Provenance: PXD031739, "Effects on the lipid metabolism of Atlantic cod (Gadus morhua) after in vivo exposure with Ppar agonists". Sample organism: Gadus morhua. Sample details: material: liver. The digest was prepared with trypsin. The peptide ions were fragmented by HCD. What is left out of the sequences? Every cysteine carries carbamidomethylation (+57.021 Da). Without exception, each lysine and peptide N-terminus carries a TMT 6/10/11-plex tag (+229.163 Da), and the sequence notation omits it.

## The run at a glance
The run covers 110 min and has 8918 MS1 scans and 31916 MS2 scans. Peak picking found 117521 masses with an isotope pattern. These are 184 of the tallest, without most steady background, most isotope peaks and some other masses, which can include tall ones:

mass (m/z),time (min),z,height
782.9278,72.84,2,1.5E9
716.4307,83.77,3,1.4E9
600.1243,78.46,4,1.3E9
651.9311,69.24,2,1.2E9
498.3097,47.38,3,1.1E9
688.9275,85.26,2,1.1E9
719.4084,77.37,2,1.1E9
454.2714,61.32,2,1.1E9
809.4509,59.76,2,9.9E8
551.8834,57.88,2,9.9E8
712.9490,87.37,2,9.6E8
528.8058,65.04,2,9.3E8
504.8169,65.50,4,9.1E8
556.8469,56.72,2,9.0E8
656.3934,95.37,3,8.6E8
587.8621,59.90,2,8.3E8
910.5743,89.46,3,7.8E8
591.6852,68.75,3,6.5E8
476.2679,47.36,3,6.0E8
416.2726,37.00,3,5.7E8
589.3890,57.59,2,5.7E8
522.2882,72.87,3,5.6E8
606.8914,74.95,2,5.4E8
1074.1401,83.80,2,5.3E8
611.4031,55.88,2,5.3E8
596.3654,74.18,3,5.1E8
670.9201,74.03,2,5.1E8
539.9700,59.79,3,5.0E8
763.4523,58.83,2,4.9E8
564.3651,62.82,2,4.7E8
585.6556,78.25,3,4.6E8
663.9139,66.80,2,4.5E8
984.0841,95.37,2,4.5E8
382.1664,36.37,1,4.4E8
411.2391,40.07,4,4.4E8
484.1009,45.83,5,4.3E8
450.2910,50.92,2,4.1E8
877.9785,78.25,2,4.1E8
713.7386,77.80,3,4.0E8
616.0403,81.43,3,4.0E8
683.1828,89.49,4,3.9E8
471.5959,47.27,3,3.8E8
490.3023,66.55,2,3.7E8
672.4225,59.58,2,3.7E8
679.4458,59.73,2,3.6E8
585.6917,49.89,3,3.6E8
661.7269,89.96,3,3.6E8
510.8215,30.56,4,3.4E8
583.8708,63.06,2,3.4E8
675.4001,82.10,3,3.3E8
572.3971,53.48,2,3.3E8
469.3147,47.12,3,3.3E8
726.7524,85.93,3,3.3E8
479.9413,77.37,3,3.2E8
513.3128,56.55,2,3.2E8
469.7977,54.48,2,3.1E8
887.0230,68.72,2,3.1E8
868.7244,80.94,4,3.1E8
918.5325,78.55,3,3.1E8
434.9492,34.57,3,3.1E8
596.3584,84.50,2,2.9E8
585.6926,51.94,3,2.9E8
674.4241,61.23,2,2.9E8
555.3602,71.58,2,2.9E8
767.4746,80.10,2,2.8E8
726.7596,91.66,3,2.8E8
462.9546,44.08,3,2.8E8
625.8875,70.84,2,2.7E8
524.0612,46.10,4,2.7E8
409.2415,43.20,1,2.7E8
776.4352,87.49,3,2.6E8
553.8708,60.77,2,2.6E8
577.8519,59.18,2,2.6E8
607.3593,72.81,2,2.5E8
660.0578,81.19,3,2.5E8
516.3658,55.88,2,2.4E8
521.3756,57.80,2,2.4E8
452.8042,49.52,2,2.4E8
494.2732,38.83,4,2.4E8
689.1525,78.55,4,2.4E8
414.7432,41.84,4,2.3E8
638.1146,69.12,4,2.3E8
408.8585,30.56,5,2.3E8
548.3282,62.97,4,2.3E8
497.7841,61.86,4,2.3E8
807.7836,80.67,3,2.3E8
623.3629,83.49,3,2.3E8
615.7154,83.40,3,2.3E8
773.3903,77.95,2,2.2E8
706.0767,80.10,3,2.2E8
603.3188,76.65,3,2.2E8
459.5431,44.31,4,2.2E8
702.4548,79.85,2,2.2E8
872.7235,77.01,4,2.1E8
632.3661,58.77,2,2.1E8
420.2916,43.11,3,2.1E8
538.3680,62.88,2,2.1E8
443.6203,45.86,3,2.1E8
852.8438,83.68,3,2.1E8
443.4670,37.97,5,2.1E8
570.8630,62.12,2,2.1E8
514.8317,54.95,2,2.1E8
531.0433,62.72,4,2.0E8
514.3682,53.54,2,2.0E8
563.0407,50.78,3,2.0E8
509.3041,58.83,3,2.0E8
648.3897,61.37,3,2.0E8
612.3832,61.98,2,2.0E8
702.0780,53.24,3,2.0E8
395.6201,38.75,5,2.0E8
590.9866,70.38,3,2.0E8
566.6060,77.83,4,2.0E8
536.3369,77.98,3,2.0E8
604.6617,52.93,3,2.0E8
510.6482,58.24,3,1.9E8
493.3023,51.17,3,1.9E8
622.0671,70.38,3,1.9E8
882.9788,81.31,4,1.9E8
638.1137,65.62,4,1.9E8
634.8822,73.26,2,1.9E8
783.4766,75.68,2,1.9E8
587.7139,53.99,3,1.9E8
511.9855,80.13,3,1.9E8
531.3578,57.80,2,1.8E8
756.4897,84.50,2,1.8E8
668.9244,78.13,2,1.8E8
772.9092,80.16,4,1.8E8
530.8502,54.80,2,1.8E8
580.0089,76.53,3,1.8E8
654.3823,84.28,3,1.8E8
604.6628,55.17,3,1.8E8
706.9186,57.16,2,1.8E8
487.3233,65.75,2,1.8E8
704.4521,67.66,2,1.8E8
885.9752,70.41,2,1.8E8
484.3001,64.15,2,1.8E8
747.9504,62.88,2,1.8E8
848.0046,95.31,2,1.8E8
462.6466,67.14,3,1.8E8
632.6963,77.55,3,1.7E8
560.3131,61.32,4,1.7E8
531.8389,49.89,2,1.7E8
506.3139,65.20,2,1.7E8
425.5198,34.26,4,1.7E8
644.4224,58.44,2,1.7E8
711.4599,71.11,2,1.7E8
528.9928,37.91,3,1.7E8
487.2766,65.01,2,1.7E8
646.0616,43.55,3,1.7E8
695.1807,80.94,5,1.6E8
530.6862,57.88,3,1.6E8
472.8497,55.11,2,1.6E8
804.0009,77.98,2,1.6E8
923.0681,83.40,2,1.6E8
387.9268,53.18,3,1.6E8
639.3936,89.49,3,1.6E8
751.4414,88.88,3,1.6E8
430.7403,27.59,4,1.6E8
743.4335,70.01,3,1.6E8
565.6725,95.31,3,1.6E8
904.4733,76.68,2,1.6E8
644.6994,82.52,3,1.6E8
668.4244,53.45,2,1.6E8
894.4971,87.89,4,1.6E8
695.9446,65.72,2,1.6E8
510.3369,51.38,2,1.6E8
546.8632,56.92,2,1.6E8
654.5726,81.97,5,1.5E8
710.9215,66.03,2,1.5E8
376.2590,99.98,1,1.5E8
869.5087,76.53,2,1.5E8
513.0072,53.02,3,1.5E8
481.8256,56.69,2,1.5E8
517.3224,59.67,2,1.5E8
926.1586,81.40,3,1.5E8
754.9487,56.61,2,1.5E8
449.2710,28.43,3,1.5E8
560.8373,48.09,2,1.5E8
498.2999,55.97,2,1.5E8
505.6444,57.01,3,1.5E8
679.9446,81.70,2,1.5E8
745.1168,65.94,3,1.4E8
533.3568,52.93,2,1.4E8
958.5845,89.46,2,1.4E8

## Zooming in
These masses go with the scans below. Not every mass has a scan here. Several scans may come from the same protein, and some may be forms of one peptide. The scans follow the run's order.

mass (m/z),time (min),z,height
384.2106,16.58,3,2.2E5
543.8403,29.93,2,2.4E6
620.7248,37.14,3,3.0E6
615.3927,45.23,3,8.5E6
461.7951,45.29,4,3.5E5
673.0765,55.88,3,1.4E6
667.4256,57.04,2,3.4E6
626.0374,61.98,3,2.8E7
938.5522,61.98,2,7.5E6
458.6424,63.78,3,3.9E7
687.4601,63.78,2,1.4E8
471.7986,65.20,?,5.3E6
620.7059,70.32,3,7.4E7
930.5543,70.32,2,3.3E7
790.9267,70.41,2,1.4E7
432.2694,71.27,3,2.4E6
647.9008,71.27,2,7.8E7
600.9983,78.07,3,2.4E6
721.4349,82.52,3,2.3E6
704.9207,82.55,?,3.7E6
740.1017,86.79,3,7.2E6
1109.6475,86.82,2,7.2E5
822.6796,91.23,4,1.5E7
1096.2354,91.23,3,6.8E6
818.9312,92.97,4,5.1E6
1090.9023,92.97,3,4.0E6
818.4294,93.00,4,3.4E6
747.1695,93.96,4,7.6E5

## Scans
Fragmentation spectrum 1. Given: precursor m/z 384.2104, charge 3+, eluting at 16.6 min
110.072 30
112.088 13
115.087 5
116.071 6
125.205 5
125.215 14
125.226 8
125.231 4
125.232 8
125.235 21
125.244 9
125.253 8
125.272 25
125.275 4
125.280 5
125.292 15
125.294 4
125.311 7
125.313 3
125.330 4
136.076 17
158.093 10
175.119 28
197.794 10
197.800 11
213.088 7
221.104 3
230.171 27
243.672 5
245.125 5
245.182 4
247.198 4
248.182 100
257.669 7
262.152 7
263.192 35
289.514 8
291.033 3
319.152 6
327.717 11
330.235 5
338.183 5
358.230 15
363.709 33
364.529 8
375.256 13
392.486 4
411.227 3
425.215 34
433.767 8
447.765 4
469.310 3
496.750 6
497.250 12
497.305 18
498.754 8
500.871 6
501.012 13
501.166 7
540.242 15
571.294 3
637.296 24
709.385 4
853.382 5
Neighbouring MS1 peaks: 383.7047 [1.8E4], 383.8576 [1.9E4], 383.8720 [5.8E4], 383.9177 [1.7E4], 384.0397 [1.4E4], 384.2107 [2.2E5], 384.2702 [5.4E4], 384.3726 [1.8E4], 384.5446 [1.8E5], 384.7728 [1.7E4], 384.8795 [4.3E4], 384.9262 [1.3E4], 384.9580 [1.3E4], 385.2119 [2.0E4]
Putative peptide: QRPDYSR (99%)
Source protein: Flavin-containing monooxygenase (A0A8C4ZU48)
Matched peaks: 175.119 -> y1 +R; 262.152 -> y2 +S; 425.215 -> y3 +Y; 540.242 -> y4 +D; 637.296 -> y5 +P; 319.152 -> y5^2+; 358.230 -> b1 +Q; 257.669 -> b2^2+ +R; 363.709 -> b4^2+ +PD; 158.093 -> y1-17; 245.125 -> y2-17; 497.305 -> b2-17; 709.385 -> b4-17; 330.235 -> a1; 112.088 -> R-17 immonium; 136.076 -> Y immonium; 230.171 -> whole tag

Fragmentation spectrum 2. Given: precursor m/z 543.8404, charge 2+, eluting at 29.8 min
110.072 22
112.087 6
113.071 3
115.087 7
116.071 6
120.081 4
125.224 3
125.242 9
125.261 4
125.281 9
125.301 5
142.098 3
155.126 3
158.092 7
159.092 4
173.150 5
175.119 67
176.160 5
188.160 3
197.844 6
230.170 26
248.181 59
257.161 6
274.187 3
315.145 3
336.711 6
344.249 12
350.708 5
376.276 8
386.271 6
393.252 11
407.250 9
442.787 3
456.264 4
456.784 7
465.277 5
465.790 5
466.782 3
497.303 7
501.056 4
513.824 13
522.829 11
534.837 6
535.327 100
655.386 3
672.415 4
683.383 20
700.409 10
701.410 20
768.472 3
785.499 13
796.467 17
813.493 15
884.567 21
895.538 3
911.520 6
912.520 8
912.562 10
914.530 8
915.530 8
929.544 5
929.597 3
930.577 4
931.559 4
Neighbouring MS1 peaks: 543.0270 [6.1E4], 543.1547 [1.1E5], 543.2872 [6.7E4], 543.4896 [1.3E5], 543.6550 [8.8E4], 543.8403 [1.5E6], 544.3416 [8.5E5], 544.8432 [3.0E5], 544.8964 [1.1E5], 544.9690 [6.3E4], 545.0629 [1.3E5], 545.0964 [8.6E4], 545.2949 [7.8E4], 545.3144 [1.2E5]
Putative peptide: unknown

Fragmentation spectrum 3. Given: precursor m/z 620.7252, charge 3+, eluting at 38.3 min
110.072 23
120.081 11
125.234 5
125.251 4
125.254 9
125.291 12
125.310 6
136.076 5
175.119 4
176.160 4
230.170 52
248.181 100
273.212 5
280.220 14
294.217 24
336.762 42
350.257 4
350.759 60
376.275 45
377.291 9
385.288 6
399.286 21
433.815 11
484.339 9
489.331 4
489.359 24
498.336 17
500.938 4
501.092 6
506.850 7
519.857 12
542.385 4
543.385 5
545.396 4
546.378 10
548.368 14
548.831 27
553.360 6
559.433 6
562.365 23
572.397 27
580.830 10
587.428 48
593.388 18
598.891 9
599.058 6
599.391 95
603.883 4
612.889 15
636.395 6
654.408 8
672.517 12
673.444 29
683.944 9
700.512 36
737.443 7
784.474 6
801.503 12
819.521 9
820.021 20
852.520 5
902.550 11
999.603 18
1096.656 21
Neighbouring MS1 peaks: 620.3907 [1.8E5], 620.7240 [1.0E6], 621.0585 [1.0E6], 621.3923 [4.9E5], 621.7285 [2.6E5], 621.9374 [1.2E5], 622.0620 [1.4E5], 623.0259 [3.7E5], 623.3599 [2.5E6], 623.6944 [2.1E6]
Putative peptide: KLPPTQTM(+15.99)IK (99%)
Source protein: Flavin-containing monooxygenase (A0A8C4ZU48)
Matched peaks: 376.275 -> y1 +K; 489.359 -> y2 +I; 636.395 -> y3 +M(+15.99); 737.443 -> y4 +T; 580.830 -> y8^2+; 587.428 -> b1 +K; 294.217 -> b1^2+; 700.512 -> b2 +L; 350.759 -> b2^2+; 399.286 -> b3^2+ +P; 498.336 -> b5^2+ +PT; 562.365 -> b6^2+ +Q; 612.889 -> b7^2+ +T; 572.397 -> y3-64; 673.444 -> y4-64; 801.503 -> y5-64; 902.550 -> y6-64; 999.603 -> y7-64; 1096.656 -> y8-64; 548.831 -> y8-64^2+; 489.331 -> b5-18^2+; 553.360 -> b6-18^2+; 603.883 -> b7-18^2+; 559.433 -> a1; 672.517 -> a2; 599.391 -> precursor-64^3+; 230.170 -> whole tag

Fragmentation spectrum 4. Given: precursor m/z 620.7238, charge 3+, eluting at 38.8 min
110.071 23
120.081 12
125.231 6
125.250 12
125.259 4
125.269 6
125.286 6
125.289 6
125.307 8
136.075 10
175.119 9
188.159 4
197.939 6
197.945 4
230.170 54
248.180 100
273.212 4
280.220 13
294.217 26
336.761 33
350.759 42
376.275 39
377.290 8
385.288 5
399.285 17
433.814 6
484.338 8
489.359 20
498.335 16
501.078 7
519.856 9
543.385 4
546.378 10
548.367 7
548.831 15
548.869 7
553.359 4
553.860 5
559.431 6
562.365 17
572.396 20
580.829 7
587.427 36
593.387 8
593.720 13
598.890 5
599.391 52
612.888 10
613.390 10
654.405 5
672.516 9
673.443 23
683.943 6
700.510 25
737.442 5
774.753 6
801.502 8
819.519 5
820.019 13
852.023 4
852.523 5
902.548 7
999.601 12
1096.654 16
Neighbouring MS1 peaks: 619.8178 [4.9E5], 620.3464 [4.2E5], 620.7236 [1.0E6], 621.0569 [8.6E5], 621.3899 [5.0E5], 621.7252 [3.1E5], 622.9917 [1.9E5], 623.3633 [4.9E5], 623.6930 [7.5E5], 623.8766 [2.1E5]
The same precursor as scan 3. Shared peaks include scan 3's b3^2+, b5^2+, b6^2+, b7^2+, y1, y2, y4 and y8^2+.
Putative peptide: KLPPTQTM(+15.99)IK (99%)
Source protein: Flavin-containing monooxygenase (A0A8C4ZU48)
Matched peaks: 376.275 -> y1 +K; 489.359 -> y2 +I; 737.442 -> y4 +TM(+15.99); 580.829 -> y8^2+; 587.427 -> b1 +K; 294.217 -> b1^2+; 700.510 -> b2 +L; 350.759 -> b2^2+; 399.285 -> b3^2+ +P; 498.335 -> b5^2+ +PT; 562.365 -> b6^2+ +Q; 612.888 -> b7^2+ +T; 572.396 -> y3-64; 673.443 -> y4-64; 801.502 -> y5-64; 902.548 -> y6-64; 999.601 -> y7-64; 1096.654 -> y8-64; 548.831 -> y8-64^2+; 553.359 -> b6-18^2+; 559.431 -> a1; 672.516 -> a2; 599.391 -> precursor-64^3+; 230.170 -> whole tag; 553.860 -> b6-18^2+ 13C; 613.390 -> b7^2+ 13C

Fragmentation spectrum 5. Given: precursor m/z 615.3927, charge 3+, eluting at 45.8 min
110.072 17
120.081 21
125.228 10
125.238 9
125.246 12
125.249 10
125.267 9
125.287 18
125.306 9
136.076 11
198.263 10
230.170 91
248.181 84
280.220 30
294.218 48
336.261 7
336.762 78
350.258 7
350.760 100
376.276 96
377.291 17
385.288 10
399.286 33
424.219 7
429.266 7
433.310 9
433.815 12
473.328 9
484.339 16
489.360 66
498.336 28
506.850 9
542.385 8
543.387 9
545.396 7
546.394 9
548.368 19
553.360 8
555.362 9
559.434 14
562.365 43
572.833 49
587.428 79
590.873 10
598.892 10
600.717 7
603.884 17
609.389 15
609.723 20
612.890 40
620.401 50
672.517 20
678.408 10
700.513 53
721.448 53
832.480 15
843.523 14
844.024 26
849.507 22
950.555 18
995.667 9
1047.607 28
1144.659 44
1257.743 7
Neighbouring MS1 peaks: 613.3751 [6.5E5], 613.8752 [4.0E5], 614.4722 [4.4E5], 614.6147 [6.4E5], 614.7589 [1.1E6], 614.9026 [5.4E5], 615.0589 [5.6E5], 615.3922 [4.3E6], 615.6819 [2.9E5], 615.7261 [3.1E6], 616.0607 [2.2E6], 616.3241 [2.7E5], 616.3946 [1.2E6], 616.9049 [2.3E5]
Compared with scan 4, this peptide measures about 15.99 Da lighter. The peaks in common include that scan's b2, b2^2+, b3^2+, b5^2+, b6^2+, b7^2+, y1 and y2. Moved by the same mass, divided by the ion's charge: that scan's y4 to 721.448, y8^2+ to 572.833.
Putative peptide: KLPPTQTMIK (99%)
Source protein: Flavin-containing monooxygenase (A0A8C4ZU48)
Matched peaks: 376.276 -> y1 +K; 489.360 -> y2 +I; 620.401 -> y3 +M; 721.448 -> y4 +T; 849.507 -> y5 +Q; 950.555 -> y6 +T; 1047.607 -> y7 +P; 1144.659 -> y8 +P; 572.833 -> y8^2+; 1257.743 -> y9 +L; 587.428 -> b1 +K; 294.218 -> b1^2+; 700.513 -> b2 +L; 350.760 -> b2^2+; 399.286 -> b3^2+ +P; 995.667 -> b5 +PT; 498.336 -> b5^2+; 562.365 -> b6^2+ +Q; 612.890 -> b7^2+ +T; 678.408 -> b8^2+ +M; 832.480 -> y5-17; 553.360 -> b6-18^2+; 603.884 -> b7-18^2+; 559.434 -> a1; 672.517 -> a2; 609.389 -> precursor-18^3+; 609.723 -> precursor-17^3+; 424.219 -> internal PPTQ; 230.170 -> whole tag

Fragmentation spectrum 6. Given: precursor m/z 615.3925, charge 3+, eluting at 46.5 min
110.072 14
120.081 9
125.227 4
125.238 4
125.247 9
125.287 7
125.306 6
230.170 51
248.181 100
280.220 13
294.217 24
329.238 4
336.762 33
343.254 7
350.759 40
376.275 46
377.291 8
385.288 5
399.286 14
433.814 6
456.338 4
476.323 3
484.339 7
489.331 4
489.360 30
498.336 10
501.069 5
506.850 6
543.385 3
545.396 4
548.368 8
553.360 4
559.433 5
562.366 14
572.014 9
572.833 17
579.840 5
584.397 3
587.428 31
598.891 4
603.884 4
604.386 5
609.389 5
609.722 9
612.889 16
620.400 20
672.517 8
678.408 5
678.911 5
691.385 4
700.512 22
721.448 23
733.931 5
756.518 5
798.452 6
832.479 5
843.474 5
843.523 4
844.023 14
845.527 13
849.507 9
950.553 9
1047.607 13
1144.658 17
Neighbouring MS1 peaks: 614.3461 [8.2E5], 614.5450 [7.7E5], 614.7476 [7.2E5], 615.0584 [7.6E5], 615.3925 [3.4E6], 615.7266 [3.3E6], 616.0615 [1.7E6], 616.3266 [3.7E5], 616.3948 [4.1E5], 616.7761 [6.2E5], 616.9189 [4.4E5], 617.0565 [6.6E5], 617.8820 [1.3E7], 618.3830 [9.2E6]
Same precursor as scan 5. The peaks in common include scan 5's y2, y3, y4, y5, y6, y7, y8 and y8^2+.
Putative peptide: KLPPTQTMIK (99%)
Source protein: Flavin-containing monooxygenase (A0A8C4ZU48)
Matched peaks: 376.275 -> y1 +K; 489.360 -> y2 +I; 620.400 -> y3 +M; 721.448 -> y4 +T; 849.507 -> y5 +Q; 950.553 -> y6 +T; 1047.607 -> y7 +P; 1144.658 -> y8 +P; 572.833 -> y8^2+; 587.428 -> b1 +K; 294.217 -> b1^2+; 700.512 -> b2 +L; 350.759 -> b2^2+; 399.286 -> b3^2+ +P; 498.336 -> b5^2+ +PT; 562.366 -> b6^2+ +Q; 612.889 -> b7^2+ +T; 678.408 -> b8^2+ +M; 832.479 -> y5-17; 489.331 -> b5-18^2+; 553.360 -> b6-18^2+; 603.884 -> b7-18^2+; 559.433 -> a1; 672.517 -> a2; 609.389 -> precursor-18^3+; 609.722 -> precursor-17^3+; 230.170 -> whole tag; 604.386 -> b7-18^2+ 13C; 678.911 -> b8^2+ 13C

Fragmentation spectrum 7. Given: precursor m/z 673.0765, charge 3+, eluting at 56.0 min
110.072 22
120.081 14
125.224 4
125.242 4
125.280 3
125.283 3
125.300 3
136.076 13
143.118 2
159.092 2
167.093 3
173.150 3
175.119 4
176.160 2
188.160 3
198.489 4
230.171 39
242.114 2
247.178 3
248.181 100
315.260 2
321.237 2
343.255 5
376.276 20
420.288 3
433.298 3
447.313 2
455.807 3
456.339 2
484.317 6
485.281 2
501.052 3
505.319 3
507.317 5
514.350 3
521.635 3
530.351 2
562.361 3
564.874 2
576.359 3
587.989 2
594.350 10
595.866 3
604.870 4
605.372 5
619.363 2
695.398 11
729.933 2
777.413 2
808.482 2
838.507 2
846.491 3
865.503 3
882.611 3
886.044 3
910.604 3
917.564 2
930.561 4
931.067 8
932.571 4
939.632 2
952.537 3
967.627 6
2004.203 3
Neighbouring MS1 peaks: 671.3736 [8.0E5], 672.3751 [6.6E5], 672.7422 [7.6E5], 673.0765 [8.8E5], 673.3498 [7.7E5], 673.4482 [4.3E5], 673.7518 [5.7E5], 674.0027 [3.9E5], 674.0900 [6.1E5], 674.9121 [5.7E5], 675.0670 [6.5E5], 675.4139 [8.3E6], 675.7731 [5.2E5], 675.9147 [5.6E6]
Putative peptide: RVAIIGAGPSGLTSMK at M+1 (99%)
Source protein: Flavin-containing monooxygenase (A0A8C4ZU48)
Matched peaks: 376.276 -> y1 +K; 507.317 -> y2 +M; 594.350 -> y3 +S; 695.398 -> y4 +T; 808.482 -> y5 +L; 865.503 -> y6 +G; 952.537 -> y7 +S; 420.288 -> b6^2+; 910.604 -> b7 +A; 455.807 -> b7^2+; 967.627 -> b8 +G; 484.317 -> b8^2+; 576.359 -> b10^2+ +PS; 604.870 -> b11^2+ +G; 595.866 -> b11-18^2+; 882.611 -> a7; 939.632 -> a8; 242.114 -> internal GPS; 230.171 -> whole tag; 605.372 -> b11^2+ 13C

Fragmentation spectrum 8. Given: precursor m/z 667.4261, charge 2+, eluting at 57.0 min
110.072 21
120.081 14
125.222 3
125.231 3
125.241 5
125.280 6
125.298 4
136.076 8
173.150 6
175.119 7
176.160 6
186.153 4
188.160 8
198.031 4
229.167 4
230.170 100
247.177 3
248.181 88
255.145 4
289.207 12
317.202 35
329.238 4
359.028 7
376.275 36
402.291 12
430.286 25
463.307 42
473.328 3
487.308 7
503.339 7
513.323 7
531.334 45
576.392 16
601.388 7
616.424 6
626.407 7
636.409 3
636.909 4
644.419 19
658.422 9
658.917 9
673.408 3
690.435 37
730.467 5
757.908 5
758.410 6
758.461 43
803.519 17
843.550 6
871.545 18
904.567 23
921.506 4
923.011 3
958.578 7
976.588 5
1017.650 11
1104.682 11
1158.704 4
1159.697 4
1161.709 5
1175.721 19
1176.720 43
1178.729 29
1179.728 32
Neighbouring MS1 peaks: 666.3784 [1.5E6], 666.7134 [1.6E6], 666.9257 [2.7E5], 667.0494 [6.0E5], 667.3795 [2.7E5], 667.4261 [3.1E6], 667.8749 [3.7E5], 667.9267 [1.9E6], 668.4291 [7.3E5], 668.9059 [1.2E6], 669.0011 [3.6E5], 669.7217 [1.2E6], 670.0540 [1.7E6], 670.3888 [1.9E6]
Putative peptide: SLTINISK (99%)
Source protein: Flavin-containing monooxygenase (A0A8C4ZU48)
Matched peaks: 376.275 -> y1 +K; 463.307 -> y2 +S; 576.392 -> y3 +I; 690.435 -> y4 +N; 803.519 -> y5 +I; 904.567 -> y6 +T; 1017.650 -> y7 +L; 317.202 -> b1 +S; 430.286 -> b2 +L; 531.334 -> b3 +T; 644.419 -> b4 +I; 758.461 -> b5 +N; 871.545 -> b6 +I; 958.578 -> b7 +S; 673.408 -> y4-17; 513.323 -> b3-18; 626.407 -> b4-18; 289.207 -> a1; 402.291 -> a2; 503.339 -> a3; 616.424 -> a4; 730.467 -> a5; 843.550 -> a6; 658.422 -> precursor-18^2+; 658.917 -> precursor-17^2+; 230.170 -> whole tag

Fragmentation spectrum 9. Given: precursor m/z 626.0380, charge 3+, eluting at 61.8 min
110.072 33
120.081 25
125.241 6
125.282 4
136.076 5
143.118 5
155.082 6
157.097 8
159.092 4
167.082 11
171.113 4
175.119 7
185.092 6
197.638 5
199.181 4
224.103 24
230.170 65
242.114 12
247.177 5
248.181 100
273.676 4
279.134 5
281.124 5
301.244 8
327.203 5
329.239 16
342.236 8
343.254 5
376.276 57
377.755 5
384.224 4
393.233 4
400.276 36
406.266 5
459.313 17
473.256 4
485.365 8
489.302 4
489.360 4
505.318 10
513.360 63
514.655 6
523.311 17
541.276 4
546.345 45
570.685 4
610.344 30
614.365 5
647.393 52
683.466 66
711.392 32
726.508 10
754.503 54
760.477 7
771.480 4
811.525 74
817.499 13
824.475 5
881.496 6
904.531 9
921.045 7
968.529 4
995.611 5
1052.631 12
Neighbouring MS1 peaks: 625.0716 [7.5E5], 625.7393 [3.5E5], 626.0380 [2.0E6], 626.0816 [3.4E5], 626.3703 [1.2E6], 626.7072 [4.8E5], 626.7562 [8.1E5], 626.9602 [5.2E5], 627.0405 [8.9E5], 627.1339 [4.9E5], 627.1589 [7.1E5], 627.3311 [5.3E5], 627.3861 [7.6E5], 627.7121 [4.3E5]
Putative peptide: VAIIGAGPSGLTSM(+15.99)K (99%)
Source protein: Flavin-containing monooxygenase (A0A8C4ZU48)
Matched peaks: 376.276 -> y1 +K; 523.311 -> y2 +M(+15.99); 610.344 -> y3 +S; 711.392 -> y4 +T; 824.475 -> y5 +L; 881.496 -> y6 +G; 968.529 -> y7 +S; 329.239 -> b1 +V; 400.276 -> b2 +A; 513.360 -> b3 +I; 683.466 -> b5 +IG; 754.503 -> b6 +A; 811.525 -> b7 +G; 995.611 -> b9 +PS; 1052.631 -> b10 +G; 459.313 -> y2-64; 546.345 -> y3-64; 647.393 -> y4-64; 760.477 -> y5-64; 817.499 -> y6-64; 904.531 -> y7-64; 301.244 -> a1; 485.365 -> a3; 726.508 -> a6; 143.118 -> internal IG-28; 155.082 -> internal GP; 157.097 -> internal PS-28; 167.082 -> internal PS-18; 171.113 -> internal IG; 185.092 -> internal PS; 224.103 -> internal GPS-18; 242.114 -> internal GPS; 230.170 -> whole tag

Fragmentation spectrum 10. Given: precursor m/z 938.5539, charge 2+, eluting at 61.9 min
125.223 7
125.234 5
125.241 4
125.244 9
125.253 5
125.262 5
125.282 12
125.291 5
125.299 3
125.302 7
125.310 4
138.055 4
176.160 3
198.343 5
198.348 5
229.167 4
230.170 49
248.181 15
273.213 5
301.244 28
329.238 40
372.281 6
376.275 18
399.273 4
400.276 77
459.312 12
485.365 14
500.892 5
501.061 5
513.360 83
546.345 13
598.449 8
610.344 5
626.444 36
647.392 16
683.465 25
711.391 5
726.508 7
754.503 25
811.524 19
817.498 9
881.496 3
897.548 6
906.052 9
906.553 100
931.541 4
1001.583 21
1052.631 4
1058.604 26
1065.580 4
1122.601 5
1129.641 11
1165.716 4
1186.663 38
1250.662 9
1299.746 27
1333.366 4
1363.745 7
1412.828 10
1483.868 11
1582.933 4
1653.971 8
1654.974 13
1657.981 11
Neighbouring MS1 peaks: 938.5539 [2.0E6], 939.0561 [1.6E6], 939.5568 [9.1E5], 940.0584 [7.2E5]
The same neutral mass as scan 9, in a different charge state and at about the same time. Shared peaks include scan 9's b5, b6, b7, b10, y1, y3, y4 and y6.
Putative peptide: VAIIGAGPSGLTSM(+15.99)K (99%)
Source protein: Flavin-containing monooxygenase (A0A8C4ZU48)
Matched peaks: 376.275 -> y1 +K; 610.344 -> y3 +SM(+15.99); 711.391 -> y4 +T; 881.496 -> y6 +GL; 1065.580 -> y8 +PS; 1122.601 -> y9 +G; 1250.662 -> y11 +GA; 1363.745 -> y12 +I; 329.238 -> b1 +V; 400.276 -> b2 +A; 513.360 -> b3 +I; 626.444 -> b4 +I; 683.465 -> b5 +G; 754.503 -> b6 +A; 811.524 -> b7 +G; 1052.631 -> b10 +PSG; 1165.716 -> b11 +L; 459.312 -> y2-64; 546.345 -> y3-64; 647.392 -> y4-64; 817.498 -> y6-64; 1001.583 -> y8-64; 1058.604 -> y9-64; 1129.641 -> y10-64; 1186.663 -> y11-64; 1299.746 -> y12-64; 1412.828 -> y13-64; 1483.868 -> y14-64; 301.244 -> a1; 372.281 -> a2; 485.365 -> a3; 598.449 -> a4; 726.508 -> a6; 906.553 -> precursor-64^2+; 230.170 -> whole tag

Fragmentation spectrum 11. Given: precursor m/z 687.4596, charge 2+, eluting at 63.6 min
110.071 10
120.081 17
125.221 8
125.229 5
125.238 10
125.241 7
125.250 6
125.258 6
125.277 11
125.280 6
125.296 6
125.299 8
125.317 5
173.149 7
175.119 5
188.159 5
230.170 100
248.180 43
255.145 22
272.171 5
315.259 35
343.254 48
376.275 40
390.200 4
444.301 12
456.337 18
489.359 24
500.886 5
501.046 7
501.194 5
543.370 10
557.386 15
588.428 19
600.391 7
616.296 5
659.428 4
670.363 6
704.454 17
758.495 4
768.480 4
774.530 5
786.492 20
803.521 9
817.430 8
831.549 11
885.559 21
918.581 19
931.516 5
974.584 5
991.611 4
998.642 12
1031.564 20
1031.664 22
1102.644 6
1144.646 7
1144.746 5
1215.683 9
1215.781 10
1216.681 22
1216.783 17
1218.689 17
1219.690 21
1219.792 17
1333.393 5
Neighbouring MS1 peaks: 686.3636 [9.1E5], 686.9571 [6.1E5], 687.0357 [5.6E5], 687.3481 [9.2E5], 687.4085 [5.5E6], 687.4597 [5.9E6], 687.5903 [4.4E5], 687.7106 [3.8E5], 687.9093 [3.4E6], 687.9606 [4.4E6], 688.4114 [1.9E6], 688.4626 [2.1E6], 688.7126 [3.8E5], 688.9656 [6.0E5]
Putative peptide: ILSGSVVIK (99%)
Source protein: Flavin-containing monooxygenase (A0A8C4ZU48)
Matched peaks: 376.275 -> y1 +K; 489.359 -> y2 +I; 588.428 -> y3 +V; 774.530 -> y5 +SV; 831.549 -> y6 +G; 918.581 -> y7 +S; 1031.664 -> y8 +L; 343.254 -> b1 +I; 456.337 -> b2 +L; 543.370 -> b3 +S; 600.391 -> b4 +G; 786.492 -> b6 +SV; 885.559 -> b7 +V; 998.642 -> b8 +I; 768.480 -> b6-18; 315.259 -> a1; 758.495 -> a6; 230.170 -> whole tag

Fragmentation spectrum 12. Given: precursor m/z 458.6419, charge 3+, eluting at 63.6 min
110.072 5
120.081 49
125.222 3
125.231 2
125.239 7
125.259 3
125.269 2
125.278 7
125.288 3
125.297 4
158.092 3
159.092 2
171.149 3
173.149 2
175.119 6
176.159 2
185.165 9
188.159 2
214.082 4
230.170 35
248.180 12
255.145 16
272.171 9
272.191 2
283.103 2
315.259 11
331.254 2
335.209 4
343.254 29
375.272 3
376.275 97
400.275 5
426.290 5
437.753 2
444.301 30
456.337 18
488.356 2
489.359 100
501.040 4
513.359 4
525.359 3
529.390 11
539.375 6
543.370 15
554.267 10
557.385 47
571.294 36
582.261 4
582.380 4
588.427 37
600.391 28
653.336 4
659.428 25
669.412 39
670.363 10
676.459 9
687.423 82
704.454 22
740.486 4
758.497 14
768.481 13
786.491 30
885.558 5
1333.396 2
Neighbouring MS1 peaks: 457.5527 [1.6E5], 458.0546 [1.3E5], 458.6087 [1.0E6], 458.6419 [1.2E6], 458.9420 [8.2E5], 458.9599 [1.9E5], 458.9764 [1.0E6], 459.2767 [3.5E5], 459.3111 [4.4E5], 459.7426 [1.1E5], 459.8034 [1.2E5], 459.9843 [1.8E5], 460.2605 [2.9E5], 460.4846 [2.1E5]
The same neutral mass as scan 11, in a different charge state and at about the same time. Recurring here: scan 11's b2, b3, b4, b6, b7, y1, y2 and y3.
Putative peptide: ILSGSVVIK (99%)
Source protein: Flavin-containing monooxygenase (A0A8C4ZU48)
Matched peaks: 376.275 -> y1 +K; 489.359 -> y2 +I; 588.427 -> y3 +V; 343.254 -> b1 +I; 456.337 -> b2 +L; 543.370 -> b3 +S; 600.391 -> b4 +G; 687.423 -> b5 +S; 786.491 -> b6 +V; 885.558 -> b7 +V; 525.359 -> b3-18; 582.380 -> b4-18; 669.412 -> b5-18; 768.481 -> b6-18; 315.259 -> a1; 659.428 -> a5; 758.497 -> a6; 230.170 -> whole tag

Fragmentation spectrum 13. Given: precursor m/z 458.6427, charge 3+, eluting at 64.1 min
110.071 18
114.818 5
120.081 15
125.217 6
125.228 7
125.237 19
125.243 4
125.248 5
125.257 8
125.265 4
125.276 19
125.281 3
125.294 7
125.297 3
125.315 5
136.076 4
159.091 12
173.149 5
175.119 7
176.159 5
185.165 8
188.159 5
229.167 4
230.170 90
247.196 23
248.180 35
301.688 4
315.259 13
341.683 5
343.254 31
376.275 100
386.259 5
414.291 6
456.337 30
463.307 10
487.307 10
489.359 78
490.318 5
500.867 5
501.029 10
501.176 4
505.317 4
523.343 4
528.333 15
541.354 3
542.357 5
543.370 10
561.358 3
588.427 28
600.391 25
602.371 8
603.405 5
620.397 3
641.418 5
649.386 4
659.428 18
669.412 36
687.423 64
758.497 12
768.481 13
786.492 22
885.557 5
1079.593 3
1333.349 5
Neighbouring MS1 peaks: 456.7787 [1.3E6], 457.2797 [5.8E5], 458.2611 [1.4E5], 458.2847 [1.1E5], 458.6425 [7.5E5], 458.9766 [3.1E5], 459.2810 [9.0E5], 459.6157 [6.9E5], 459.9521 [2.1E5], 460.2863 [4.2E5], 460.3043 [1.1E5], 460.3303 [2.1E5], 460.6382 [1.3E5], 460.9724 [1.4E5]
The same neutral mass as scan 11, at another charge. Recurring here: scan 11's b2, b3, b4, b6, b7, y1, y2 and y3.
Putative peptide: ILSGSVVIK (99%)
Source protein: Flavin-containing monooxygenase (A0A8C4ZU48)
Matched peaks: 376.275 -> y1 +K; 489.359 -> y2 +I; 588.427 -> y3 +V; 343.254 -> b1 +I; 456.337 -> b2 +L; 543.370 -> b3 +S; 600.391 -> b4 +G; 687.423 -> b5 +S; 786.492 -> b6 +V; 885.557 -> b7 +V; 669.412 -> b5-18; 768.481 -> b6-18; 315.259 -> a1; 659.428 -> a5; 758.497 -> a6; 230.170 -> whole tag

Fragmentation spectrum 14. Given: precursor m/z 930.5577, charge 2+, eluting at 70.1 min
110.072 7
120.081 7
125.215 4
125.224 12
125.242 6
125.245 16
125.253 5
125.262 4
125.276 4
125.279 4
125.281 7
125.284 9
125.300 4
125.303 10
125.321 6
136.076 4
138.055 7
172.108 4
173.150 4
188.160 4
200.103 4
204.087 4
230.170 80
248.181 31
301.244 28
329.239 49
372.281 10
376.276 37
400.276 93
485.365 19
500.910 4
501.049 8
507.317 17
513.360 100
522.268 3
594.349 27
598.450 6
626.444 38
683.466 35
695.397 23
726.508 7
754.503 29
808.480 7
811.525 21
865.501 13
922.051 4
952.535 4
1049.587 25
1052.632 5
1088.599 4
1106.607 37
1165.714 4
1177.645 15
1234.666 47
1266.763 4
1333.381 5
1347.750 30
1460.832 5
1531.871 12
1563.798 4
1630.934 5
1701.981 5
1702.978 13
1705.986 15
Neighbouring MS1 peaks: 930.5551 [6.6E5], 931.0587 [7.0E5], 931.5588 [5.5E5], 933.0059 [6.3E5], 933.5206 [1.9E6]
Relative to scan 9, this peptide measures about 15.99 Da lighter. Recurring here: that scan's b1, b2, b3, b5, b6, b7, b10 and y1. Shifted by that mass: scan 9's y2 to 507.317, y3 to 594.349, y4 to 695.397, y5 to 808.480, y6 to 865.501.
Putative peptide: VAIIGAGPSGLTSMK (99%)
Source protein: Flavin-containing monooxygenase (A0A8C4ZU48)
Matched peaks: 376.276 -> y1 +K; 507.317 -> y2 +M; 594.349 -> y3 +S; 695.397 -> y4 +T; 808.480 -> y5 +L; 865.501 -> y6 +G; 952.535 -> y7 +S; 1049.587 -> y8 +P; 1106.607 -> y9 +G; 1177.645 -> y10 +A; 1234.666 -> y11 +G; 1347.750 -> y12 +I; 1460.832 -> y13 +I; 1531.871 -> y14 +A; 329.239 -> b1 +V; 400.276 -> b2 +A; 513.360 -> b3 +I; 626.444 -> b4 +I; 683.466 -> b5 +G; 754.503 -> b6 +A; 811.525 -> b7 +G; 1052.632 -> b10 +PSG; 1165.714 -> b11 +L; 1266.763 -> b12 +T; 1088.599 -> y9-18; 301.244 -> a1; 372.281 -> a2; 485.365 -> a3; 598.450 -> a4; 726.508 -> a6; 230.170 -> whole tag

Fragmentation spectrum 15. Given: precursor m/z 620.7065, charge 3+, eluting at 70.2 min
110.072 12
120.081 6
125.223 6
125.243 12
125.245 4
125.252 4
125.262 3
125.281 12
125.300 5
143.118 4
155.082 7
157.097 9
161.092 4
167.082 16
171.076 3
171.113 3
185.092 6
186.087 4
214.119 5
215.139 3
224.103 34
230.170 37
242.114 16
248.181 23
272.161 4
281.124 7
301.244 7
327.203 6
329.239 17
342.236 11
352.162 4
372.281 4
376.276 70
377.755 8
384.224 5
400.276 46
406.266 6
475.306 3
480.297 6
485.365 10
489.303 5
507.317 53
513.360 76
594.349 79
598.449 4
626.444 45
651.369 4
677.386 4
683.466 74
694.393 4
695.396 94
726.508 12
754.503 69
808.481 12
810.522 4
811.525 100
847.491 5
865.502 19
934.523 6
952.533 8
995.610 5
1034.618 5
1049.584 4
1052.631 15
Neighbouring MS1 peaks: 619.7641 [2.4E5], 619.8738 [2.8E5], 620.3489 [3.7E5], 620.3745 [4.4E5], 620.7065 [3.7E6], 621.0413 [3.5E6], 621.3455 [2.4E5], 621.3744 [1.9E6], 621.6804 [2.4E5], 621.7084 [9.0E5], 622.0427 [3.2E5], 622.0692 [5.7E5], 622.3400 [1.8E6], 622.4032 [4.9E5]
Same neutral mass as scan 14, in a different charge state and at about the same time. The peaks in common include scan 14's y1, y2, y3, y4, y5, y6, y7 and y8.
Putative peptide: VAIIGAGPSGLTSMK (99%)
Source protein: Flavin-containing monooxygenase (A0A8C4ZU48)
Matched peaks: 376.276 -> y1 +K; 507.317 -> y2 +M; 594.349 -> y3 +S; 695.396 -> y4 +T; 808.481 -> y5 +L; 865.502 -> y6 +G; 952.533 -> y7 +S; 1049.584 -> y8 +P; 329.239 -> b1 +V; 400.276 -> b2 +A; 513.360 -> b3 +I; 626.444 -> b4 +I; 683.466 -> b5 +G; 754.503 -> b6 +A; 811.525 -> b7 +G; 995.610 -> b9 +PS; 1052.631 -> b10 +G; 489.303 -> y2-18; 677.386 -> y4-18; 847.491 -> y6-18; 934.523 -> y7-18; 1034.618 -> b10-18; 301.244 -> a1; 372.281 -> a2; 485.365 -> a3; 598.449 -> a4; 726.508 -> a6; 143.118 -> internal IG-28; 155.082 -> internal GP; 157.097 -> internal PS-28; 167.082 -> internal PS-18; 171.113 -> internal IG; 185.092 -> internal PS; 186.087 -> internal GAG; 215.139 -> internal LT; 224.103 -> internal GPS-18; 242.114 -> internal GPS; 272.161 -> internal GLT; 230.170 -> whole tag

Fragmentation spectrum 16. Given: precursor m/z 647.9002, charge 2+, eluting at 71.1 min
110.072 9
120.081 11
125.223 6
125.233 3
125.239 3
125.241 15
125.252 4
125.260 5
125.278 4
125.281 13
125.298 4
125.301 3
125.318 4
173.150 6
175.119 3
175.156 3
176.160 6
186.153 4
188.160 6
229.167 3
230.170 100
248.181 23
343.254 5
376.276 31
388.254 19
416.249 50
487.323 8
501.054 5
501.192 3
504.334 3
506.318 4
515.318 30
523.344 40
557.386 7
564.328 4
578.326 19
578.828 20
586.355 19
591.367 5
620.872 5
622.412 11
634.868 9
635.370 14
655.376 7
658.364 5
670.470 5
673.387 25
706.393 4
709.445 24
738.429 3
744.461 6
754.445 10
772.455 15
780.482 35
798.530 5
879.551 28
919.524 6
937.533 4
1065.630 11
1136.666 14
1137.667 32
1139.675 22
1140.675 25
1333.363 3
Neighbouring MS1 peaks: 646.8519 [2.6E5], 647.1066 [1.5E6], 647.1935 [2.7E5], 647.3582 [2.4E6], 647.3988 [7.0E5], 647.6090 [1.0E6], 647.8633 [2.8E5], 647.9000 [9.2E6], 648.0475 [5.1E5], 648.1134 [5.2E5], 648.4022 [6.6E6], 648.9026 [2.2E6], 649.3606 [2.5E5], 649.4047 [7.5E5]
Putative peptide: WVASVFK (99%)
Source protein: Flavin-containing monooxygenase (A0A8C4ZU48)
Matched peaks: 376.276 -> y1 +K; 523.344 -> y2 +F; 622.412 -> y3 +V; 709.445 -> y4 +S; 780.482 -> y5 +A; 879.551 -> y6 +V; 416.249 -> b1 +W; 515.318 -> b2 +V; 586.355 -> b3 +A; 673.387 -> b4 +S; 772.455 -> b5 +V; 919.524 -> b6 +F; 506.318 -> y2-17; 655.376 -> b4-18; 754.445 -> b5-18; 388.254 -> a1; 487.323 -> a2; 744.461 -> a5; 120.081 -> F immonium; 230.170 -> whole tag

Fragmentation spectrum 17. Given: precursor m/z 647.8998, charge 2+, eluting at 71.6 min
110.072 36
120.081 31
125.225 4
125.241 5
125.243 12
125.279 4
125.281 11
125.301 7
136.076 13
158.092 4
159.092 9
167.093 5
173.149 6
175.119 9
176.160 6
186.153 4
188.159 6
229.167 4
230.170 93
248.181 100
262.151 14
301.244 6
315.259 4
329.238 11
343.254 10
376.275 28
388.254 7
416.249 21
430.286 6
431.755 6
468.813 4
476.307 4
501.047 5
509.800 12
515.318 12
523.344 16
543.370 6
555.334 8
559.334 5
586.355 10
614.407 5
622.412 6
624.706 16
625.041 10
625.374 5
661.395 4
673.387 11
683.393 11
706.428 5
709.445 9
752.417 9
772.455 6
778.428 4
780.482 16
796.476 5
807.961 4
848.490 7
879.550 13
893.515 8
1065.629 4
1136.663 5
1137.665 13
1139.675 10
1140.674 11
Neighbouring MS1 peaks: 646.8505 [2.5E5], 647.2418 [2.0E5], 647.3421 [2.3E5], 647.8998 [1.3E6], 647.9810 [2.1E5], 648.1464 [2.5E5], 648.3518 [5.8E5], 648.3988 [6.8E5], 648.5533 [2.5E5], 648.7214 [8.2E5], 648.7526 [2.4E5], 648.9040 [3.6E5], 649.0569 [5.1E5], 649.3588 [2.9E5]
The same precursor as scan 16. Recurring here: scan 16's b4, b5, y1, y2, y3, y4, y5 and y6.
Putative peptide: WVASVFK (99%)
Source protein: Flavin-containing monooxygenase (A0A8C4ZU48)
Matched peaks: 376.275 -> y1 +K; 523.344 -> y2 +F; 622.412 -> y3 +V; 709.445 -> y4 +S; 780.482 -> y5 +A; 879.550 -> y6 +V; 416.249 -> b1 +W; 515.318 -> b2 +V; 586.355 -> b3 +A; 673.387 -> b4 +S; 772.455 -> b5 +V; 388.254 -> a1; 120.081 -> F immonium; 159.092 -> W immonium; 230.170 -> whole tag

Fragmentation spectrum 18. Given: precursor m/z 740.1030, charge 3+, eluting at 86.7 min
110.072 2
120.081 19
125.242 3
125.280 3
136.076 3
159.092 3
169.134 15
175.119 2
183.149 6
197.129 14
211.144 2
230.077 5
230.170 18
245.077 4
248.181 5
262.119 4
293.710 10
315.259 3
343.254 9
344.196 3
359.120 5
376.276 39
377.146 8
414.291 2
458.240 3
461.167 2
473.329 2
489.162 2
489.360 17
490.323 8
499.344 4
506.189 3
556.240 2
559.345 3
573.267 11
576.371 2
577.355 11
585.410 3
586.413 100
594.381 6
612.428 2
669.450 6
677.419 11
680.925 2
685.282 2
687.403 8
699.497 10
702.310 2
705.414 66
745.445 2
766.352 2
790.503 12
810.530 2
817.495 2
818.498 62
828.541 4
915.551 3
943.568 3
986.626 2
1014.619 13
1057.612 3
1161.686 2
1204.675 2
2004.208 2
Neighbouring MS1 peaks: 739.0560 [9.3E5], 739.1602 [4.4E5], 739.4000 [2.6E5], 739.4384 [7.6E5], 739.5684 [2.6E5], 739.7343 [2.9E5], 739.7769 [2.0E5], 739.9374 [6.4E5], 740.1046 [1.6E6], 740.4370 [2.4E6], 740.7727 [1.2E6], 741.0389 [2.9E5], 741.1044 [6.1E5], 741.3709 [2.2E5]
Putative peptide: LFSQIPVFNDELPLK (99%)
Source protein: Flavin-containing monooxygenase (A0A8C4ZU48)
Matched peaks: 376.276 -> y1 +K; 489.360 -> y2 +L; 586.413 -> y3 +P; 293.710 -> y3^2+; 699.497 -> y4 +L; 828.541 -> y5 +E; 943.568 -> y6 +D; 1057.612 -> y7 +N; 1204.675 -> y8 +F; 343.254 -> b1 +L; 490.323 -> b2 +F; 577.355 -> b3 +S; 705.414 -> b4 +Q; 818.498 -> b5 +I; 915.551 -> b6 +P; 1014.619 -> b7 +V; 1161.686 -> b8 +F; 810.530 -> y5-18; 559.345 -> b3-18; 687.403 -> b4-18; 315.259 -> a1; 677.419 -> a4; 790.503 -> a5; 986.626 -> a7; 169.134 -> internal PV-28; 183.149 -> internal IP-28; 197.129 -> internal PV; 211.144 -> internal IP; 230.077 -> internal ND; 245.077 -> internal DE; 262.119 -> internal FN; 344.196 -> internal PVF; 359.120 -> internal NDE; 377.146 -> internal FND; 458.240 -> internal PVFN; 506.189 -> internal FNDE; 573.267 -> internal PVFND; 702.310 -> internal PVFNDE; 120.081 -> F immonium; 230.170 -> whole tag

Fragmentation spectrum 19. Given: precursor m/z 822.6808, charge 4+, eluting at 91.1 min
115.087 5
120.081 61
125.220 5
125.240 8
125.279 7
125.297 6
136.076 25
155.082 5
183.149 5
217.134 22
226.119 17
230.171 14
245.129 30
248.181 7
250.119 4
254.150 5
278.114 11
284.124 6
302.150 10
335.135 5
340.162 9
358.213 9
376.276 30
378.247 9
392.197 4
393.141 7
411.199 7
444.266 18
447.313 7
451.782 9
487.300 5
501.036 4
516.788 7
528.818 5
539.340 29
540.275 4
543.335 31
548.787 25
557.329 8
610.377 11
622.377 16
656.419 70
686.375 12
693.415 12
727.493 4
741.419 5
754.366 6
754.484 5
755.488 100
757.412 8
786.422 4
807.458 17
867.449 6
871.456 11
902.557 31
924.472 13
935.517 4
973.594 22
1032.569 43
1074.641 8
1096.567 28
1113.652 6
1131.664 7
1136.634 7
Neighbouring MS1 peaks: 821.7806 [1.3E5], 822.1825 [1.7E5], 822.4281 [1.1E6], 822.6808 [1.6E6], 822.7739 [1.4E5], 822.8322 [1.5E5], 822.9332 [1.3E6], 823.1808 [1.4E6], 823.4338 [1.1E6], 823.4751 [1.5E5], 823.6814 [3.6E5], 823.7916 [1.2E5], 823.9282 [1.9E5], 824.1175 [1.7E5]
Putative peptide: VDVIVFATGYNYDFPFLPQNAM(+15.99)YK at M+1 (98%)
Source protein: Flavin-containing monooxygenase (A0A8C4ZU48)
Matched peaks: 376.276 -> y1 +K; 539.340 -> y2 +Y; 686.375 -> y3 +M(+15.99); 757.412 -> y4 +A; 871.456 -> y5 +N; 1096.567 -> y7 +PQ; 548.787 -> y7^2+; 444.266 -> b2 +VD; 543.335 -> b3 +V; 656.419 -> b4 +I; 755.488 -> b5 +V; 902.557 -> b6 +F; 973.594 -> b7 +A; 1074.641 -> b8 +T; 1131.664 -> b9 +G; 622.377 -> y3-64; 693.415 -> y4-64; 807.458 -> y5-64; 935.517 -> y6-64; 1032.569 -> y7-64; 516.788 -> y7-64^2+; 540.275 -> y7-17^2+; 1113.652 -> b9-18; 727.493 -> a5; 217.134 -> internal FP-28; 226.119 -> internal PQ; 245.129 -> internal FP; 250.119 -> internal YN-28; 278.114 -> internal YN; 335.135 -> internal GYN; 340.162 -> internal PQN; 358.213 -> internal PFL; 392.197 -> internal FPF; 393.141 -> internal NYD; 411.199 -> internal PQNA; 120.081 -> F immonium; 136.076 -> Y immonium; 230.171 -> whole tag

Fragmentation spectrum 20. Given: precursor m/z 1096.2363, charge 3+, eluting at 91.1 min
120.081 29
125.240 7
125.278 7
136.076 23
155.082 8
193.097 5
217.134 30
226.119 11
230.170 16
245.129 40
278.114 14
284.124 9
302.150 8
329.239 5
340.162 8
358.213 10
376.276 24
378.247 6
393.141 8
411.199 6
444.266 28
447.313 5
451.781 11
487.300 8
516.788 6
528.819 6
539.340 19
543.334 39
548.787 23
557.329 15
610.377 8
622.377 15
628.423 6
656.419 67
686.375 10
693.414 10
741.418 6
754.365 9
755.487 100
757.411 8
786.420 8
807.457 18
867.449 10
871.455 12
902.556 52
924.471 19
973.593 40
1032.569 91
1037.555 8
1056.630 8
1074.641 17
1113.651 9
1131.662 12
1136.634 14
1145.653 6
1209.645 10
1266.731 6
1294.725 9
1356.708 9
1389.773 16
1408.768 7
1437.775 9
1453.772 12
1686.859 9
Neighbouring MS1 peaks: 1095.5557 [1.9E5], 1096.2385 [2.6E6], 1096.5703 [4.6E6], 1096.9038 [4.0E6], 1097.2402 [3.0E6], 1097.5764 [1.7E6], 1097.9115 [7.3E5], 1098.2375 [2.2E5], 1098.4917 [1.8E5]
Putative peptide: VDVIVFATGYNYDFPFLPQNAM(+15.99)YK (99%)
Source protein: Flavin-containing monooxygenase (A0A8C4ZU48)
Matched peaks: 376.276 -> y1 +K; 539.340 -> y2 +Y; 686.375 -> y3 +M(+15.99); 757.411 -> y4 +A; 871.455 -> y5 +N; 548.787 -> y7^2+ +PQ; 1209.645 -> y8 +L; 1356.708 -> y9 +F; 1453.772 -> y10 +P; 329.239 -> b1 +V; 444.266 -> b2 +D; 543.334 -> b3 +V; 656.419 -> b4 +I; 755.487 -> b5 +V; 902.556 -> b6 +F; 973.593 -> b7 +A; 1074.641 -> b8 +T; 1131.662 -> b9 +G; 1294.725 -> b10 +Y; 1408.768 -> b11 +N; 1686.859 -> b13 +YD; 622.377 -> y3-64; 693.414 -> y4-64; 807.457 -> y5-64; 1032.569 -> y7-64; 516.788 -> y7-64^2+; 1145.653 -> y8-64; 1389.773 -> y10-64; 1056.630 -> b8-18; 1113.651 -> b9-18; 628.423 -> a4; 1266.731 -> a10; 217.134 -> internal FP-28; 226.119 -> internal PQ; 245.129 -> internal FP; 278.114 -> internal YN; 340.162 -> internal PQN; 358.213 -> internal PFL; 393.141 -> internal NYD; 411.199 -> internal PQNA; 120.081 -> F immonium; 136.076 -> Y immonium; 230.170 -> whole tag

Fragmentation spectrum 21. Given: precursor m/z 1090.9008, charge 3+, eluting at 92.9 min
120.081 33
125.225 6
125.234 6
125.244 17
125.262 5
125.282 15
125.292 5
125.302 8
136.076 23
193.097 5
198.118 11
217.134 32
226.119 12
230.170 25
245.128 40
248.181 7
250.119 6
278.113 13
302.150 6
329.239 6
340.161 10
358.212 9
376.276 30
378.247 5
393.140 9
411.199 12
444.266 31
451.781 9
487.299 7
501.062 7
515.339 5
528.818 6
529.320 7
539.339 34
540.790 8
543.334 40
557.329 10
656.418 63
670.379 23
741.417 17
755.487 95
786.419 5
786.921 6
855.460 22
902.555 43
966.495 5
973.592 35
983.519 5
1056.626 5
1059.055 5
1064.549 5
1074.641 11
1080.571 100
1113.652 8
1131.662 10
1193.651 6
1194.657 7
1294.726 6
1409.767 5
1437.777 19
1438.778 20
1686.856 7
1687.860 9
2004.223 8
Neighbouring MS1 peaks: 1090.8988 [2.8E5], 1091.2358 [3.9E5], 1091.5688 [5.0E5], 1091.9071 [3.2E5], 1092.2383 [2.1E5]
Relative to scan 20, the neutral mass is about 16.01 Da lighter. Recurring here: scan 20's b6, b7, b8, b9, b10, b13, y1 and y2. Moved by the same mass, divided by the ion's charge: that scan's y3 to 670.379, y4 to 741.417, y5 to 855.460, y7^2+ to 540.790, y8 to 1193.651.
Putative peptide: VDVIVFATGYNYDFPFLPQNAMYK (99%)
Source protein: Flavin-containing monooxygenase (A0A8C4ZU48)
Matched peaks: 376.276 -> y1 +K; 539.339 -> y2 +Y; 670.379 -> y3 +M; 741.417 -> y4 +A; 855.460 -> y5 +N; 983.519 -> y6 +Q; 1080.571 -> y7 +P; 540.790 -> y7^2+; 1193.651 -> y8 +L; 1437.777 -> y10 +PF; 329.239 -> b1 +V; 444.266 -> b2 +D; 543.334 -> b3 +V; 656.418 -> b4 +I; 755.487 -> b5 +V; 902.555 -> b6 +F; 973.592 -> b7 +A; 1074.641 -> b8 +T; 1131.662 -> b9 +G; 1294.726 -> b10 +Y; 1686.856 -> b13 +NYD; 966.495 -> y6-17; 1056.626 -> b8-18; 1113.652 -> b9-18; 515.339 -> a3; 217.134 -> internal FP-28; 226.119 -> internal PQ; 245.128 -> internal FP; 250.119 -> internal YN-28; 278.113 -> internal YN; 340.161 -> internal PQN; 358.212 -> internal PFL; 393.140 -> internal NYD; 411.199 -> internal PQNA; 120.081 -> F immonium; 136.076 -> Y immonium; 230.170 -> whole tag; 1194.657 -> y8 13C; 1438.778 -> y10 13C; 1687.860 -> b13 13C

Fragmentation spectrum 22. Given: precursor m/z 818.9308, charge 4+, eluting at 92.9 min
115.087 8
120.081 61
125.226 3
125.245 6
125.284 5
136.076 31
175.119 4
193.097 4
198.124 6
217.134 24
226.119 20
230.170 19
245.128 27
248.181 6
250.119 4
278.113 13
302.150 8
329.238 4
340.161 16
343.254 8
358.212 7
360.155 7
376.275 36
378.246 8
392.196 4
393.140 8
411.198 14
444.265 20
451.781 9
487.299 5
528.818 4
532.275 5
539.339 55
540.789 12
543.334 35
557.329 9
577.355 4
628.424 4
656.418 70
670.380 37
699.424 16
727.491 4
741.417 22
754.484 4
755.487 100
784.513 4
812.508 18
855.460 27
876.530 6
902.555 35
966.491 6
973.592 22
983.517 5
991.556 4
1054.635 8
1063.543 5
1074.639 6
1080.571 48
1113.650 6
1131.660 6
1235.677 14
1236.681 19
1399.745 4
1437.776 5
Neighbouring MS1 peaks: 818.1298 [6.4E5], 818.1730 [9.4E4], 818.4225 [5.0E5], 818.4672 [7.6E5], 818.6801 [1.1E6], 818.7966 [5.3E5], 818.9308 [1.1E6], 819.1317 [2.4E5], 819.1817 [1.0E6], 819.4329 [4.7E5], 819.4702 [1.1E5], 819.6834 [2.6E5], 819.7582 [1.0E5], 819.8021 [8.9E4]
Putative peptide: VDVIVFATGYNYDFPFLPQNAMYK at M+2 (99%)
Source protein: Flavin-containing monooxygenase (A0A8C4ZU48)
Matched peaks: 376.275 -> y1 +K; 539.339 -> y2 +Y; 670.380 -> y3 +M; 741.417 -> y4 +A; 855.460 -> y5 +N; 983.517 -> y6 +Q; 1080.571 -> y7 +P; 540.789 -> y7^2+; 1437.776 -> y10 +PFL; 329.238 -> b1 +V; 444.265 -> b2 +D; 543.334 -> b3 +V; 656.418 -> b4 +I; 755.487 -> b5 +V; 902.555 -> b6 +F; 973.592 -> b7 +A; 1074.639 -> b8 +T; 1131.660 -> b9 +G; 966.491 -> y6-17; 1063.543 -> y7-17; 532.275 -> y7-17^2+; 1113.650 -> b9-18; 628.424 -> a4; 727.491 -> a5; 198.124 -> internal PQ-28; 217.134 -> internal FP-28; 226.119 -> internal PQ; 245.128 -> internal FP; 250.119 -> internal YN-28; 278.113 -> internal YN; 340.161 -> internal PQN; 358.212 -> internal PFL; 360.155 -> internal DFP; 392.196 -> internal FPF; 393.140 -> internal NYD; 411.198 -> internal PQNA; 120.081 -> F immonium; 136.076 -> Y immonium; 230.170 -> whole tag

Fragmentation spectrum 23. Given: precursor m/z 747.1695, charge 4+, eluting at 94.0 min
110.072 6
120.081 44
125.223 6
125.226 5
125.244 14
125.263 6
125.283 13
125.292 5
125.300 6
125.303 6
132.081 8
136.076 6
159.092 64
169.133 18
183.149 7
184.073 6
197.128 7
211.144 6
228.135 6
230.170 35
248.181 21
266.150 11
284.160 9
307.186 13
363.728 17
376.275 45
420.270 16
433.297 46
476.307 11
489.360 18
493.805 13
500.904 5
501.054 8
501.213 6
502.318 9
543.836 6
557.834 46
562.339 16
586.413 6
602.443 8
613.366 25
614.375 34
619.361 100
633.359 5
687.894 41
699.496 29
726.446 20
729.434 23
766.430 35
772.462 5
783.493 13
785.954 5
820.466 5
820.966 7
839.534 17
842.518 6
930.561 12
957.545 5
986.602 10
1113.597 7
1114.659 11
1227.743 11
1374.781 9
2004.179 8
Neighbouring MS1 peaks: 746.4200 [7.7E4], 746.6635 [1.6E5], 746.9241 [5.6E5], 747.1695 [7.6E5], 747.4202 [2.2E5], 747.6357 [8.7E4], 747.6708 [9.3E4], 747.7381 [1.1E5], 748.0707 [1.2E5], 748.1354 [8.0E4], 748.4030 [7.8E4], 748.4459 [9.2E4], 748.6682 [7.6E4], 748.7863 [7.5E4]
Putative peptide: FVHILFQLM(+15.99)PVSFLNWFGEGK at M+2 (85%)
Source protein: Flavin-containing monooxygenase (A0A8C4ZU48)
Matched peaks: 376.275 -> y1 +K; 433.297 -> y2 +G; 562.339 -> y3 +E; 619.361 -> y4 +G; 766.430 -> y5 +F; 476.307 -> b2 +FV; 613.366 -> b3 +H; 307.186 -> b3^2+; 726.446 -> b4 +I; 363.728 -> b4^2+; 839.534 -> b5 +L; 420.270 -> b5^2+; 986.602 -> b6 +F; 493.805 -> b6^2+; 1114.659 -> b7 +Q; 557.834 -> b7^2+; 1227.743 -> b8 +L; 614.375 -> b8^2+; 1374.781 -> b9 +M(+15.99); 687.894 -> b9^2+; 785.954 -> b11^2+ +PV; 820.466 -> b12-18^2+; 169.133 -> internal PV-28; 197.128 -> internal PV; 228.135 -> internal LN; 266.150 -> internal PVS-18; 284.160 -> internal PVS; 110.072 -> H immonium; 120.081 -> F immonium; 159.092 -> W immonium; 230.170 -> whole tag; 820.966 -> b12-18^2+ 13C

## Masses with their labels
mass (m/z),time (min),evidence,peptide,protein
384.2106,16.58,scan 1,QRPDYSR,Flavin-containing monooxygenase (A0A8C4ZU48)
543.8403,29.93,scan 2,unlabelled,-
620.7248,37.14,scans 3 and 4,KLPPTQTM(+15.99)IK,Flavin-containing monooxygenase (A0A8C4ZU48)
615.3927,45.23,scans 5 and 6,KLPPTQTMIK,Flavin-containing monooxygenase (A0A8C4ZU48)
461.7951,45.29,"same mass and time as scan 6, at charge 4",KLPPTQTMIK,Flavin-containing monooxygenase (A0A8C4ZU48)
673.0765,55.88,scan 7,RVAIIGAGPSGLTSMK at M+1,Flavin-containing monooxygenase (A0A8C4ZU48)
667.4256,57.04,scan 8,SLTINISK,Flavin-containing monooxygenase (A0A8C4ZU48)
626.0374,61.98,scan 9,VAIIGAGPSGLTSM(+15.99)K,Flavin-containing monooxygenase (A0A8C4ZU48)
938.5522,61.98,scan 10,VAIIGAGPSGLTSM(+15.99)K,Flavin-containing monooxygenase (A0A8C4ZU48)
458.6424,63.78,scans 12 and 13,ILSGSVVIK,Flavin-containing monooxygenase (A0A8C4ZU48)
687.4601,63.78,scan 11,ILSGSVVIK,Flavin-containing monooxygenase (A0A8C4ZU48)
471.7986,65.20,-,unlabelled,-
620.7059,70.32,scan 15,VAIIGAGPSGLTSMK,Flavin-containing monooxygenase (A0A8C4ZU48)
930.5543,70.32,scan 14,VAIIGAGPSGLTSMK,Flavin-containing monooxygenase (A0A8C4ZU48)
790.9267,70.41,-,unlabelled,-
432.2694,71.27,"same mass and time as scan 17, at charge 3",WVASVFK,Flavin-containing monooxygenase (A0A8C4ZU48)
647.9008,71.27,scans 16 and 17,WVASVFK,Flavin-containing monooxygenase (A0A8C4ZU48)
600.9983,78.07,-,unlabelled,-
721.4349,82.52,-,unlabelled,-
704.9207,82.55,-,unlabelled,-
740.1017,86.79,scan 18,LFSQIPVFNDELPLK,Flavin-containing monooxygenase (A0A8C4ZU48)
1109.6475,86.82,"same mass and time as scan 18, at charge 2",LFSQIPVFNDELPLK,Flavin-containing monooxygenase (A0A8C4ZU48)
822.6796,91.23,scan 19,VDVIVFATGYNYDFPFLPQNAM(+15.99)YK at M+1,Flavin-containing monooxygenase (A0A8C4ZU48)
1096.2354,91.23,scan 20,VDVIVFATGYNYDFPFLPQNAM(+15.99)YK,Flavin-containing monooxygenase (A0A8C4ZU48)
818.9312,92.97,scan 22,VDVIVFATGYNYDFPFLPQNAMYK at M+2,Flavin-containing monooxygenase (A0A8C4ZU48)
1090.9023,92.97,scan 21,VDVIVFATGYNYDFPFLPQNAMYK,Flavin-containing monooxygenase (A0A8C4ZU48)
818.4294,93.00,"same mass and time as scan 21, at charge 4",VDVIVFATGYNYDFPFLPQNAMYK,Flavin-containing monooxygenase (A0A8C4ZU48)
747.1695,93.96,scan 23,FVHILFQLM(+15.99)PVSFLNWFGEGK at M+2,Flavin-containing monooxygenase (A0A8C4ZU48)

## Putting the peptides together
- Scans 1, 3, 4, 5, 6, 7, 8, 9, 10, 11, 12, 13, 14, 15, 16, 17, 18, 19, 20, 21, 22 and 23: 10 peptides of Flavin-containing monooxygenase (A0A8C4ZU48). These scans cover residues 4-19, 57-64, 115-121, 240-260, 278-301, 323-346, 389-395 and 399-408 of its 572 residues.